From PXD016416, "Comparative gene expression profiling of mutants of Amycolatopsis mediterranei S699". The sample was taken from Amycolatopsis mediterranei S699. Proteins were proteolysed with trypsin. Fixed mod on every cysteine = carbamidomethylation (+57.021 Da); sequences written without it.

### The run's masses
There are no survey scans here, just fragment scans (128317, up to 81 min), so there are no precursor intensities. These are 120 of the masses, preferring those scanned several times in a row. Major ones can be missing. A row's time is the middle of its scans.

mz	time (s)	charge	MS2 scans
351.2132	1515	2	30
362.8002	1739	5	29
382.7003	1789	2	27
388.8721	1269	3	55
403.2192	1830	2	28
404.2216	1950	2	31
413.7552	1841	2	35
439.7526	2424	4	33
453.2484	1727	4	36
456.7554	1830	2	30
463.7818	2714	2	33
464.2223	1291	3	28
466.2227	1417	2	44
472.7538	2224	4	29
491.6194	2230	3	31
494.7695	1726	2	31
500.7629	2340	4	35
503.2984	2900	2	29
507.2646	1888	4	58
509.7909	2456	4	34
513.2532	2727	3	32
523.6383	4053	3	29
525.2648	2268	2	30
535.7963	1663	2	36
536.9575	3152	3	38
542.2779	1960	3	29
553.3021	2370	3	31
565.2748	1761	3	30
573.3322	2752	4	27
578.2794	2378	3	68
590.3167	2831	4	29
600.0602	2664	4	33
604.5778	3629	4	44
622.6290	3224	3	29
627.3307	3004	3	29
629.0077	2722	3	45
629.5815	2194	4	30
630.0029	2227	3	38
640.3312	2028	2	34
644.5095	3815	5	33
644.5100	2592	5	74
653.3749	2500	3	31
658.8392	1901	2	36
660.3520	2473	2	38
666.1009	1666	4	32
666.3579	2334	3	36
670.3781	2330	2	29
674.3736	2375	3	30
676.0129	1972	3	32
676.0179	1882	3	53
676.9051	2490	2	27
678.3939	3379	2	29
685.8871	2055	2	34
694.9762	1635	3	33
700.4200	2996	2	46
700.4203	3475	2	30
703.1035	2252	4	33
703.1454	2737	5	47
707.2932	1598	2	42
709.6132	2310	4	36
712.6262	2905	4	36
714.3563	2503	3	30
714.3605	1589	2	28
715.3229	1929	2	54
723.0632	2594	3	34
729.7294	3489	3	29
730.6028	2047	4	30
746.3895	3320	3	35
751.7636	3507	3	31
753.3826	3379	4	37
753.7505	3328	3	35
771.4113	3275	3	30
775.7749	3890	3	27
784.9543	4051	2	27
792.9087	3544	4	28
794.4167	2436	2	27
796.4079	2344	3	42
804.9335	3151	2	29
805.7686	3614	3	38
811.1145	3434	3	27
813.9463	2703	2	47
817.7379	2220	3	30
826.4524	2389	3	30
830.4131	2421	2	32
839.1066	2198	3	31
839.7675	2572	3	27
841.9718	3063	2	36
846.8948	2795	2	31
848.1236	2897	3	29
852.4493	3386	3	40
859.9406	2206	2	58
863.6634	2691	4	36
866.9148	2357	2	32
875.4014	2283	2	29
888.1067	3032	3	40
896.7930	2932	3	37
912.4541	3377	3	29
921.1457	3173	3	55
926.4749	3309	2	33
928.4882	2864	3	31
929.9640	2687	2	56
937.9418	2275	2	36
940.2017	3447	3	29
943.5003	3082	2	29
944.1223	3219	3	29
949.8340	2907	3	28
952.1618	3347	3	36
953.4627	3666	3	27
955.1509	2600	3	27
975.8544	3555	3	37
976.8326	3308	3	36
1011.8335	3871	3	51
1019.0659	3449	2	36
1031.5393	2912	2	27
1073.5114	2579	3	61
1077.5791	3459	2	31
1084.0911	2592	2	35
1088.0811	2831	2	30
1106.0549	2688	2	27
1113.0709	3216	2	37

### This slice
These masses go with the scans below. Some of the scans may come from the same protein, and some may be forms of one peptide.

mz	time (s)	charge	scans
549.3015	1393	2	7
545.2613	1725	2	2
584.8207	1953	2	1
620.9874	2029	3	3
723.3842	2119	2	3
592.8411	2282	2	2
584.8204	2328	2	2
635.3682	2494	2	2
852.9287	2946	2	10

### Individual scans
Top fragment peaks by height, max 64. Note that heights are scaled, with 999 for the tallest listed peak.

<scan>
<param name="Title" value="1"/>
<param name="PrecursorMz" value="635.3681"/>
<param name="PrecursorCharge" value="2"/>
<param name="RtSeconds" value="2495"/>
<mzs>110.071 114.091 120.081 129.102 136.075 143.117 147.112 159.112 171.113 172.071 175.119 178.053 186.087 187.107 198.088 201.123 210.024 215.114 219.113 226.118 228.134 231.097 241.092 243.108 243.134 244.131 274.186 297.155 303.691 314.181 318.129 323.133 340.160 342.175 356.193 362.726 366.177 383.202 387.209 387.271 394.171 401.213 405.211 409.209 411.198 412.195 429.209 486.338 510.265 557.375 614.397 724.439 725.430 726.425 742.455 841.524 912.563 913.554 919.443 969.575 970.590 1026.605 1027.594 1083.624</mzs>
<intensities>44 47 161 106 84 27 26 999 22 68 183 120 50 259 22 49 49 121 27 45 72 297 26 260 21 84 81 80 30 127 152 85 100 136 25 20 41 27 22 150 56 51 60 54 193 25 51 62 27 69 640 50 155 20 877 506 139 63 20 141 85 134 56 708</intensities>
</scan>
Call: SVGGGAVQGAVIVR
Conf.: 99%
What each peak is: {"159.112": "a2", "742.455": "y7", "1083.624": "y12", "614.397": "y6", "841.524": "y8", "243.108": "internal-GGGA", "187.107": "b2", "411.198": "b6-H2O", "175.119": "y1", "725.430": "y7-NH3", "387.271": "y3", "969.575": "y10", "912.563": "y9", "1026.605": "y11", "340.160": "b5-H2O", "244.131": "b3", "274.186": "y2", "228.134": "internal-VQ", "557.375": "y5", "172.071": "internal-GGG", "486.338": "y4", "429.209": "b6", "401.213": "a6", "186.087": "internal-QG", "226.118": "b3-H2O", "510.265": "b7-H2O", "143.117": "internal-AV-CO", "356.193": "internal-GAVQ", "171.113": "internal-AV"}

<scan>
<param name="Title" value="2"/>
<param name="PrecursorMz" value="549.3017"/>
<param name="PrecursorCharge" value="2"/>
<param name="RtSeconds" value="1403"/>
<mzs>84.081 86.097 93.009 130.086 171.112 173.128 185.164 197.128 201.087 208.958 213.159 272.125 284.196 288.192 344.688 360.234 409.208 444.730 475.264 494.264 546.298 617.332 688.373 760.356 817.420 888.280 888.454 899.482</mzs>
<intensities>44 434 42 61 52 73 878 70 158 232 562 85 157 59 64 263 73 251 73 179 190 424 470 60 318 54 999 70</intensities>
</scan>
Call: unknown

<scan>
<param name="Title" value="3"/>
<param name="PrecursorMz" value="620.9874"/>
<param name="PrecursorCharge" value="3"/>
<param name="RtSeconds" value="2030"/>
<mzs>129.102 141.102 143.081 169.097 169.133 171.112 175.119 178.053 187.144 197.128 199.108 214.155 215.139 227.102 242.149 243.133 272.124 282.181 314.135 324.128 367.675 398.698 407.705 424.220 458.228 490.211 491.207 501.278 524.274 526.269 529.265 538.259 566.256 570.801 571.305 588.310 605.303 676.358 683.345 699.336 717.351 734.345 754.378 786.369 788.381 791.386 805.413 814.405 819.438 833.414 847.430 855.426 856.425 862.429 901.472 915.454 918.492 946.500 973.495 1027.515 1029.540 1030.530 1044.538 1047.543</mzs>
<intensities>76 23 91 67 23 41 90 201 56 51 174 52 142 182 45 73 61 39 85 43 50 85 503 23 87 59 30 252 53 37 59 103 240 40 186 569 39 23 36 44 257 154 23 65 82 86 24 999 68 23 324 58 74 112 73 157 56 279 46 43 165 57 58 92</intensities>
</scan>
Call: LEDAHPALVTPESPTQR
Conf.: 99%
What each peak is: {"814.405": "y7", "588.310": "y5", "407.705": "y7(2+)", "847.430": "b8", "946.500": "b9", "717.351": "y6", "501.278": "y4", "566.256": "b5", "227.102": "internal-PE", "199.108": "internal-TP", "1029.540": "b10-H2O", "915.454": "y8", "734.345": "b7", "215.139": "a2", "538.259": "a5", "1047.543": "b10", "175.119": "y1", "458.228": "y8(2+)", "398.698": "y7-H2O(2+)", "314.135": "internal-PES", "243.133": "b2", "819.438": "a8", "169.097": "internal-PA", "524.274": "b10(2+)", "367.675": "b7(2+)", "699.336": "y6-H2O", "324.128": "internal-DAH", "171.112": "internal-TP-CO", "282.181": "internal-PAL", "141.102": "internal-PA-CO", "424.220": "b8(2+)"}

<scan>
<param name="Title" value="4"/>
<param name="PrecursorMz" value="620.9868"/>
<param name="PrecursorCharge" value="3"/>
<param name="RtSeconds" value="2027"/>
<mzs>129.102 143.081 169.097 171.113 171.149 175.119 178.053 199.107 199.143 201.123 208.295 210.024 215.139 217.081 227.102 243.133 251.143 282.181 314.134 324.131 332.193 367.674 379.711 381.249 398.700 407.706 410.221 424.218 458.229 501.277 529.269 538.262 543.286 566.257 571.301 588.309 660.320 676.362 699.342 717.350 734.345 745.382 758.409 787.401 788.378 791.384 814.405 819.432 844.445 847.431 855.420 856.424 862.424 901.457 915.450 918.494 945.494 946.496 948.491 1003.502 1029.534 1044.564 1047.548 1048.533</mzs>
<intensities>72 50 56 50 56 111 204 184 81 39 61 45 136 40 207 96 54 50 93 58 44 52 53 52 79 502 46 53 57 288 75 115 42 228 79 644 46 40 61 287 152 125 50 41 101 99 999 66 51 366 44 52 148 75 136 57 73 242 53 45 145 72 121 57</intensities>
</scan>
The same precursor as scan 3 and at about the same time. Recurring here: scan 3's y1, y4, y5, y6, y7, y7(2+), y8 and y8(2+).
Call: LEDAHPALVTPESPTQR
Conf.: 99%
What each peak is: {"814.405": "y7", "588.309": "y5", "407.706": "y7(2+)", "847.431": "b8", "501.277": "y4", "717.350": "y6", "946.496": "b9", "566.257": "b5", "227.102": "internal-PE", "199.107": "internal-TP", "734.345": "b7", "1029.534": "b10-H2O", "215.139": "a2", "915.450": "y8", "1047.548": "b10", "538.262": "a5", "175.119": "y1", "243.133": "b2", "314.134": "internal-PES", "398.700": "y7-H2O(2+)", "819.432": "a8", "699.342": "y6-H2O", "324.131": "internal-DAH", "458.229": "y8(2+)", "169.097": "internal-PA", "251.143": "y4(2+)", "424.218": "b8(2+)", "367.674": "b7(2+)", "381.249": "internal-PALV", "171.113": "internal-TP-CO", "282.181": "internal-PAL", "217.081": "internal-ES", "201.123": "internal-VT"}
Probably mixed in: VVVTVTTPEAAR [z=2] - b2 199.143, y5 543.286, y7 745.382, y8 844.445, y9 945.494, y10 1044.564

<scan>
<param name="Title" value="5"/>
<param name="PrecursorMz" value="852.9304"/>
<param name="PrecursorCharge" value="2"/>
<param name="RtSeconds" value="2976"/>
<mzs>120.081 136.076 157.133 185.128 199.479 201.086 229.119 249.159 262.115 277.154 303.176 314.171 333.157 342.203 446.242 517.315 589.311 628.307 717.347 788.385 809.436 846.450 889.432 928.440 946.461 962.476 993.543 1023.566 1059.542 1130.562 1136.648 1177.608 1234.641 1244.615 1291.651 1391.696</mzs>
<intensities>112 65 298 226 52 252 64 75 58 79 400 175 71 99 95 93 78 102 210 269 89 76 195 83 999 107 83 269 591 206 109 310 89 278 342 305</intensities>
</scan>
Call: EALFNALGTAGELDGAR
Conf.: 99%
What each peak is: {"946.461": "y10", "1059.542": "y11", "303.176": "y3", "1391.696": "y14", "157.133": "internal-AL-CO", "1244.615": "y13", "788.385": "y8", "201.086": "b2", "185.128": "internal-AL", "717.347": "y7", "1130.562": "y12", "889.432": "y9", "314.171": "b3", "120.081": "Imm-F", "628.307": "b6-H2O", "928.440": "y10-H2O", "333.157": "internal-FNA", "229.119": "internal-LD"}

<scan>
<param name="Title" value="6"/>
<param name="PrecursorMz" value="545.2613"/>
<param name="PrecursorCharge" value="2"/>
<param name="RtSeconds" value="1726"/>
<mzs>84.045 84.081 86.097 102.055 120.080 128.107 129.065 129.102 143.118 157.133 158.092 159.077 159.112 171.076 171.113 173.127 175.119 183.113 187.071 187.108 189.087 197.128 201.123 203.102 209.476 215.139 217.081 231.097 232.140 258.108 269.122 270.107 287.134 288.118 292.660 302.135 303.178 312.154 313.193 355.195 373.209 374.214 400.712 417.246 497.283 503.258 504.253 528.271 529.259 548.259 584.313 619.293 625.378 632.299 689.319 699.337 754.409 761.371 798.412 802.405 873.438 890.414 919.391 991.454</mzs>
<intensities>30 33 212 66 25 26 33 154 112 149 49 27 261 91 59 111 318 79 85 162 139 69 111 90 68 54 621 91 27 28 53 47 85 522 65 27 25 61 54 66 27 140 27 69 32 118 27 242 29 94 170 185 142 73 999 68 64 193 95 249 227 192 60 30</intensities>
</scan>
Call: TDAIGEEQAR
Conf.: 99%
What each peak is: {"689.319": "y6", "217.081": "b2", "288.118": "b3", "175.119": "y1", "802.405": "y7", "873.438": "y8", "86.097": "Imm-L/I", "374.214": "y3", "189.087": "a2", "503.258": "y4", "143.118": "internal-IG-CO", "187.071": "internal-DA", "632.299": "y5", "102.055": "Imm-E", "171.113": "internal-IG", "158.092": "y1-NH3", "270.107": "b3-H2O", "84.045": "Imm-E-H2O", "258.108": "internal-EQ", "159.077": "internal-DA-CO"}

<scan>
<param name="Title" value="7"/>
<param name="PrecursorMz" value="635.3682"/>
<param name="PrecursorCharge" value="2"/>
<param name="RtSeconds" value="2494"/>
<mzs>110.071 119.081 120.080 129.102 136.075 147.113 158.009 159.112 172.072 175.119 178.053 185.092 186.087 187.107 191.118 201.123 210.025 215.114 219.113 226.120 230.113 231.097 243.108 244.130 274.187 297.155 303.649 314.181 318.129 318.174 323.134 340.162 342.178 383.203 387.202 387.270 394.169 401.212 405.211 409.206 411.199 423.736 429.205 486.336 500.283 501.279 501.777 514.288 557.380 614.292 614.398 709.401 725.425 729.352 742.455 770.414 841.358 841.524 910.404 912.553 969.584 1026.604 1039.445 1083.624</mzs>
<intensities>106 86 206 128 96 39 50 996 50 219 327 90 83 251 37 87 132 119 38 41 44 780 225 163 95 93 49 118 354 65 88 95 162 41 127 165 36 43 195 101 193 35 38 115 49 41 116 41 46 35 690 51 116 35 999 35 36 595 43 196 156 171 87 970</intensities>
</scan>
The same precursor as scan 1 and at about the same time. The peaks in common include that scan's y5, y6, y7, y8, y9, y10, y11 and y12.
Call: SVGGGAVQGAVIVR
Conf.: 99%
What each peak is: {"742.455": "y7", "159.112": "a2", "1083.624": "y12", "614.398": "y6", "841.524": "y8", "187.107": "b2", "243.108": "internal-GGGA", "175.119": "y1", "912.553": "y9", "411.199": "b6-H2O", "1026.604": "y11", "387.270": "y3", "244.130": "b3", "969.584": "y10", "725.425": "y7-NH3", "486.336": "y4", "274.187": "y2", "340.162": "b5-H2O", "186.087": "internal-QG", "172.072": "internal-GGG", "557.380": "y5", "401.212": "a6", "226.120": "b3-H2O", "429.205": "b6"}

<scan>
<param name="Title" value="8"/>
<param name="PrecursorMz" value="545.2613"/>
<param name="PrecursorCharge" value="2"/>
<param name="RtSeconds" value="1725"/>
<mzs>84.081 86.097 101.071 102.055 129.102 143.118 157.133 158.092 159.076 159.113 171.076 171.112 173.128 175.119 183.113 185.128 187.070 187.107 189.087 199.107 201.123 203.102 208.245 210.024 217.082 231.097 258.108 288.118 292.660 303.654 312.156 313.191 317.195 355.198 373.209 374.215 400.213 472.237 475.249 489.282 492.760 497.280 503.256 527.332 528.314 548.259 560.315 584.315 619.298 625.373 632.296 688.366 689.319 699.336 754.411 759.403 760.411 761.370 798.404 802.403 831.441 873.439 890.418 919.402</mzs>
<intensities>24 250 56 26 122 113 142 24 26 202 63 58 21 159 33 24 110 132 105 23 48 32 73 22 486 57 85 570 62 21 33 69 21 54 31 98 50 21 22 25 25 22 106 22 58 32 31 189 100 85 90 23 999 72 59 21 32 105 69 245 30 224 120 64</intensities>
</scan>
The same precursor as scan 6 and at about the same time. Shared peaks include that scan's b3, y1, y3, y4, y5, y6, y7 and y8.
Call: TDAIGEEQAR
Conf.: 99%
What each peak is: {"689.319": "y6", "288.118": "b3", "217.082": "b2", "86.097": "Imm-L/I", "802.403": "y7", "873.439": "y8", "175.119": "y1", "157.133": "internal-AI-CO", "143.118": "internal-IG-CO", "187.070": "internal-DA", "503.256": "y4", "189.087": "a2", "374.215": "y3", "632.296": "y5", "258.108": "internal-EQ", "171.112": "internal-IG", "101.071": "Imm-Q", "102.055": "Imm-E", "159.076": "internal-DA-CO", "185.128": "internal-AI", "158.092": "y1-NH3"}

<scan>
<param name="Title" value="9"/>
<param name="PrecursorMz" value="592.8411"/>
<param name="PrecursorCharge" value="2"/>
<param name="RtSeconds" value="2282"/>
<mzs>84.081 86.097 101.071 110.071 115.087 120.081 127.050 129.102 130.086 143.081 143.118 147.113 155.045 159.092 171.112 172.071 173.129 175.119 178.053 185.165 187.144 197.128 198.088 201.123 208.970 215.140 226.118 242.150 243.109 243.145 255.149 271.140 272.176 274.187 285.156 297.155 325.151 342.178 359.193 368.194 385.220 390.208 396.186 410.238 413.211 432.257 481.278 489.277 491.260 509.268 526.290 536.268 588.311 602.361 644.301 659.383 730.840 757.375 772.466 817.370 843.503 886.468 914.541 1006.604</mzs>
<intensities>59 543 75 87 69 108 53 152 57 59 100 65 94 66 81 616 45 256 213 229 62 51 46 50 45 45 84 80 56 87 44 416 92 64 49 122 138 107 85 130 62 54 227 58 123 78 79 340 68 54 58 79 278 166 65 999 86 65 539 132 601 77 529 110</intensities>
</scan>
Call: GNVAALGLGGTVR
Conf.: 99%
What each peak is: {"659.383": "y7", "172.071": "b2", "843.503": "y9", "86.097": "Imm-L/I", "772.466": "y8", "914.541": "y10", "271.140": "b3", "489.277": "y5", "175.119": "y1", "396.186": "b5-NH3", "602.361": "y6", "325.151": "b4-NH3", "413.211": "b5", "342.178": "b4", "143.118": "internal-VA-CO", "155.045": "b2-NH3", "243.145": "a3", "171.112": "internal-VA", "242.150": "internal-VAA", "432.257": "y4", "115.087": "internal-AA-CO", "274.187": "y2", "385.220": "a5", "143.081": "internal-AA", "509.268": "b6-NH3", "201.123": "internal-TV", "285.156": "internal-NVA", "173.129": "internal-TV-CO"}

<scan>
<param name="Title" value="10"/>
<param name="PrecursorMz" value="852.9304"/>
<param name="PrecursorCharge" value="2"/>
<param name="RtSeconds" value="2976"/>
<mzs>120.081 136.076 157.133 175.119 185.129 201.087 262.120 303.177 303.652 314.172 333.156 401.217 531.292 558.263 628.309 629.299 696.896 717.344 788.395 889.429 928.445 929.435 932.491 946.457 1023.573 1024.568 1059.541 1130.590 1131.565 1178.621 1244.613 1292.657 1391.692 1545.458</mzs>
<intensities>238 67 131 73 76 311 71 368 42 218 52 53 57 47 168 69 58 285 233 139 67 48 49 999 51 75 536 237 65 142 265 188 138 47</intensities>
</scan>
Same precursor as scan 5 and at about the same time. Shared peaks include scan 5's y3, y7, y8, y9, y10, y11, y13 and y14.
Call: EALFNALGTAGELDGAR
Conf.: 99%
What each peak is: {"946.457": "y10", "1059.541": "y11", "303.177": "y3", "201.087": "b2", "717.344": "y7", "1244.613": "y13", "120.081": "Imm-F", "1130.590": "y12", "788.395": "y8", "314.172": "b3", "628.309": "b6-H2O", "889.429": "y9", "1391.692": "y14", "157.133": "internal-AL-CO", "185.129": "internal-AL", "175.119": "y1", "262.120": "internal-FN", "629.299": "b6-NH3", "928.445": "y10-H2O", "531.292": "y5", "333.156": "internal-FNA", "929.435": "y10-NH3", "558.263": "b5-NH3"}

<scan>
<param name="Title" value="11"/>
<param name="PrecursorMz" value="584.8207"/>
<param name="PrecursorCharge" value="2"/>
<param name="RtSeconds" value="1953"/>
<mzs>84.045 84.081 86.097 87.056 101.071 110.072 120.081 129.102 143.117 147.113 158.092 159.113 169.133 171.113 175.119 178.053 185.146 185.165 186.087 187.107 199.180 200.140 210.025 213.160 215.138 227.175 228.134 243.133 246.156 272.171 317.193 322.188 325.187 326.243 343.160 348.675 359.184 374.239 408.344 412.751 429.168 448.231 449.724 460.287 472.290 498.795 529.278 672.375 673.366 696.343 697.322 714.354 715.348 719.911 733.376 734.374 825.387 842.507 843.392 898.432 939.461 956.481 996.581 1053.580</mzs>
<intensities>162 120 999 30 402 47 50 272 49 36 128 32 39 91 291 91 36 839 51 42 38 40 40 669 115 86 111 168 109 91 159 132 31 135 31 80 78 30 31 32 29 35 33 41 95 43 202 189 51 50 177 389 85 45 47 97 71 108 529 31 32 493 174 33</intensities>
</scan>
Call: VLLEQGPDAAR
Conf.: 99%
What each peak is: {"86.097": "Imm-L/I", "185.165": "a2", "213.160": "b2", "843.392": "y8", "956.481": "y9", "101.071": "Imm-Q", "714.354": "y7", "175.119": "y1", "529.278": "y5", "697.322": "y7-NH3", "243.133": "internal-LE", "84.045": "Imm-E-H2O", "317.193": "y3", "326.243": "b3", "158.092": "y1-NH3", "215.138": "internal-LE-CO", "246.156": "y2", "227.175": "internal-LL", "348.675": "y7-H2O(2+)", "825.387": "y8-H2O", "186.087": "internal-QG", "696.343": "y7-H2O", "199.180": "internal-LL-CO", "939.461": "y9-NH3"}

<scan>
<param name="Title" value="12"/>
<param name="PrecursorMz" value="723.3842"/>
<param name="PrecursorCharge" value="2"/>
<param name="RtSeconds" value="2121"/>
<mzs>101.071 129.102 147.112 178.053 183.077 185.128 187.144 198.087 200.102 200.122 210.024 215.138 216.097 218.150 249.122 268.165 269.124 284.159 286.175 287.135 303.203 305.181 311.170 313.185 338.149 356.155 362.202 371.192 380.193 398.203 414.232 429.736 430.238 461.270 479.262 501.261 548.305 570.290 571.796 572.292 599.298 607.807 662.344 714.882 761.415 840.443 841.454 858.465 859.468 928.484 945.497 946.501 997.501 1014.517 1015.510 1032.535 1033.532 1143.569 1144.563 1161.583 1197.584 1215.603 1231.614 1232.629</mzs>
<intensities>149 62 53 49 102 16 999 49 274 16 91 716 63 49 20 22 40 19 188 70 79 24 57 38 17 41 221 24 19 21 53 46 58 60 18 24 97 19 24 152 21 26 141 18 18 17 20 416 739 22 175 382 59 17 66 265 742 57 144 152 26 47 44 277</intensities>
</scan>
Call: TLAQSSPVNSVGSAK
Conf.: 99%
What each peak is: {"187.144": "a2", "215.138": "b2", "858.465": "y9", "200.102": "internal-AQ", "1032.535": "y11", "362.202": "y4", "286.175": "b3", "945.497": "y10", "101.071": "Imm-Q", "662.344": "y7", "548.305": "y6", "287.135": "internal-AQS", "1015.510": "y11-NH3", "216.097": "internal-QS", "129.102": "y1-H2O", "461.270": "y5", "311.170": "internal-PVN", "1143.569": "y12-NH3", "414.232": "b4", "147.112": "y1", "218.150": "y2", "198.087": "internal-QS-H2O", "429.736": "y9(2+)", "1231.614": "y13", "269.124": "internal-AQS-H2O", "313.185": "internal-LAQ", "607.807": "y13-NH3(2+)", "305.181": "y3", "571.796": "y12-H2O(2+)", "371.192": "internal-SSPV", "501.261": "b5", "268.165": "b3-H2O", "398.203": "internal-SPVN", "284.159": "internal-SPV", "570.290": "b6-H2O", "761.415": "y8", "1014.517": "y11-H2O", "185.128": "internal-LA"}

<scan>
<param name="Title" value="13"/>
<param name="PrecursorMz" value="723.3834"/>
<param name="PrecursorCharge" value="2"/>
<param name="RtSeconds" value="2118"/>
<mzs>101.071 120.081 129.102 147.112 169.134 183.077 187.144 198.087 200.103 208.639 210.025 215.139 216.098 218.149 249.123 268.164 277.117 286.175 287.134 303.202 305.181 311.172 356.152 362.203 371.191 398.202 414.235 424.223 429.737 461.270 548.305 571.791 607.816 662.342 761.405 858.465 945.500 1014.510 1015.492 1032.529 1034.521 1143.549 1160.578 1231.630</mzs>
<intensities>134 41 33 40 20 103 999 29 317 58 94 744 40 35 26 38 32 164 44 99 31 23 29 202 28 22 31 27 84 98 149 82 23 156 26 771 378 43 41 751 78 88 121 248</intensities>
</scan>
The same precursor as scan 12 and at about the same time. Recurring here: scan 12's y6, y7, y8, y9, y9(2+), y10, y11 and y13.
Call: TLAQSSPVNSVGSAK
Conf.: 99%
What each peak is: {"187.144": "a2", "858.465": "y9", "1032.529": "y11", "215.139": "b2", "945.500": "y10", "200.103": "internal-AQ", "1231.630": "y13", "362.203": "y4", "286.175": "b3", "662.342": "y7", "548.305": "y6", "101.071": "Imm-Q", "1160.578": "y12", "461.270": "y5", "1143.549": "y12-NH3", "429.737": "y9(2+)", "571.791": "y12-H2O(2+)", "287.134": "internal-AQS", "1014.510": "y11-H2O", "1015.492": "y11-NH3", "147.112": "y1", "216.098": "internal-QS", "268.164": "b3-H2O", "218.149": "y2", "129.102": "y1-H2O", "414.235": "b4", "305.181": "y3", "198.087": "internal-QS-H2O", "371.191": "internal-SSPV", "761.405": "y8", "311.172": "internal-PVN", "398.202": "internal-SPVN"}

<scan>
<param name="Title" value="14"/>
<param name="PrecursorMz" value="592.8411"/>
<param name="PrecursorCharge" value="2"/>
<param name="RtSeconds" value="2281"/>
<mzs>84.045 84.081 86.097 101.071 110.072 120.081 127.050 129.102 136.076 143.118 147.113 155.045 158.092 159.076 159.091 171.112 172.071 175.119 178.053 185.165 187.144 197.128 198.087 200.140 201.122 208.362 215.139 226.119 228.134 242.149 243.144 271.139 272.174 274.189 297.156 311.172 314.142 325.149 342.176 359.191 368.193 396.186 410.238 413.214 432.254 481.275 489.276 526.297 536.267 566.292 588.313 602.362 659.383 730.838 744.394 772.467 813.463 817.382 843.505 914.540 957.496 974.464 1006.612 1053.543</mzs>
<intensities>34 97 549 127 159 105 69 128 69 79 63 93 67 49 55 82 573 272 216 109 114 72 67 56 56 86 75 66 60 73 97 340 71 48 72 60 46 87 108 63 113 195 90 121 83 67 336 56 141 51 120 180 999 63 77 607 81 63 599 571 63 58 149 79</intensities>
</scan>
The same precursor as scan 9 and at about the same time. The peaks in common include that scan's y2, y4, y5, y6, y7, y8, y9 and y10.
Call: GNVAALGLGGTVR
Conf.: 99%
What each peak is: {"659.383": "y7", "772.467": "y8", "843.505": "y9", "172.071": "b2", "914.540": "y10", "86.097": "Imm-L/I", "271.139": "b3", "489.276": "y5", "175.119": "y1", "396.186": "b5-NH3", "602.362": "y6", "413.214": "b5", "342.176": "b4", "243.144": "a3", "155.045": "b2-NH3", "325.149": "b4-NH3", "432.254": "y4", "171.112": "internal-VA", "143.118": "internal-VA-CO", "242.149": "internal-VAA", "158.092": "y1-NH3", "228.134": "internal-GLG", "526.297": "b6", "201.122": "internal-TV", "566.292": "b7-NH3", "159.076": "internal-GT", "274.189": "y2"}

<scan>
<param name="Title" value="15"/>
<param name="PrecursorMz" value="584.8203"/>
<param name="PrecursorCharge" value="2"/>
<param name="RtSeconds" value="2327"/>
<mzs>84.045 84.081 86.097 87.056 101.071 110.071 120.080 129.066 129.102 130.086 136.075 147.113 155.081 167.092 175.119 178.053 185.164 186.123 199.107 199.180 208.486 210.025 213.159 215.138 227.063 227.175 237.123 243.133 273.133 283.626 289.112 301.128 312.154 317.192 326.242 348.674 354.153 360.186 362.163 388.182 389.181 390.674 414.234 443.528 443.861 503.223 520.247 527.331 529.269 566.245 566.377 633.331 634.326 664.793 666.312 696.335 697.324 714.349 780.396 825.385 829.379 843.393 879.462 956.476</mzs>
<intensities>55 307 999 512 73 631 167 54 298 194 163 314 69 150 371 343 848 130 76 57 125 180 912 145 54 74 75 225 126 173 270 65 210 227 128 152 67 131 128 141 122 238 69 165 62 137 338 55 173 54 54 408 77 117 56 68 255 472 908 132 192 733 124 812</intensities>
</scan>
The same precursor as scan 11, but 6 min later. Recurring here: that scan's b2, b3, y1, y3, y5, y7, y8 and y9.
Call: VLLEQGPDAAR
Conf.: 99%
What each peak is: {"86.097": "Imm-L/I", "213.159": "b2", "185.164": "a2", "956.476": "y9", "843.393": "y8", "714.349": "y7", "175.119": "y1", "697.324": "y7-NH3", "317.192": "y3", "243.133": "internal-LE", "529.269": "y5", "348.674": "y7-H2O(2+)", "215.138": "internal-LE-CO", "825.385": "y8-H2O", "326.242": "b3", "227.175": "internal-LL", "101.071": "Imm-Q", "155.081": "internal-GP", "696.335": "y7-H2O", "199.180": "internal-LL-CO", "84.045": "Imm-E-H2O"}
Probably mixed in: SSNVFLSNGSR [z=2] - b3 289.112, b4 388.182, y5 520.247, y6 633.331, y7 780.396, y8 879.462

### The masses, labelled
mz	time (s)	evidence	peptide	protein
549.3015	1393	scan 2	no label	-
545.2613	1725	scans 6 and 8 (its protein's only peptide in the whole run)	TDAIGEEQAR	Amino acid adenylation and condensation domain-containing protein (A0A9R0P0C5) (rests on one peptide)
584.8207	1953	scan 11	VLLEQGPDAAR	ligA
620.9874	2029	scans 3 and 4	LEDAHPALVTPESPTQR	ligA
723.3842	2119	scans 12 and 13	TLAQSSPVNSVGSAK	Secreted protein (A0A9R0P5C2)
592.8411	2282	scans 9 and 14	GNVAALGLGGTVR	Methyltransferase (A0A9R0U7A0)
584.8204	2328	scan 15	VLLEQGPDAAR	ligA
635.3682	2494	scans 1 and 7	SVGGGAVQGAVIVR	Secreted protein (A0A9R0P5C2)
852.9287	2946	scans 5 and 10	EALFNALGTAGELDGAR	Methyltransferase (A0A9R0U7A0)

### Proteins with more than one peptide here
- Scans 1, 7, 12 and 13: 2 peptides of Secreted protein (RAM_40730, A0A9R0P5C2). These scans cover residues 73-86 and 131-145 of its 155 residues.
- Scans 3, 4, 11 and 15: 2 peptides of DNA ligase (ligA, A0A9R0NTA0). These scans cover residues 71-87 and 696-706 of its 726 residues.
- Scans 5, 9, 10 and 14: 2 peptides of Methyltransferase (RAM_09075, A0A9R0U7A0). These scans cover residues 30-46 and 84-96 of its 186 residues.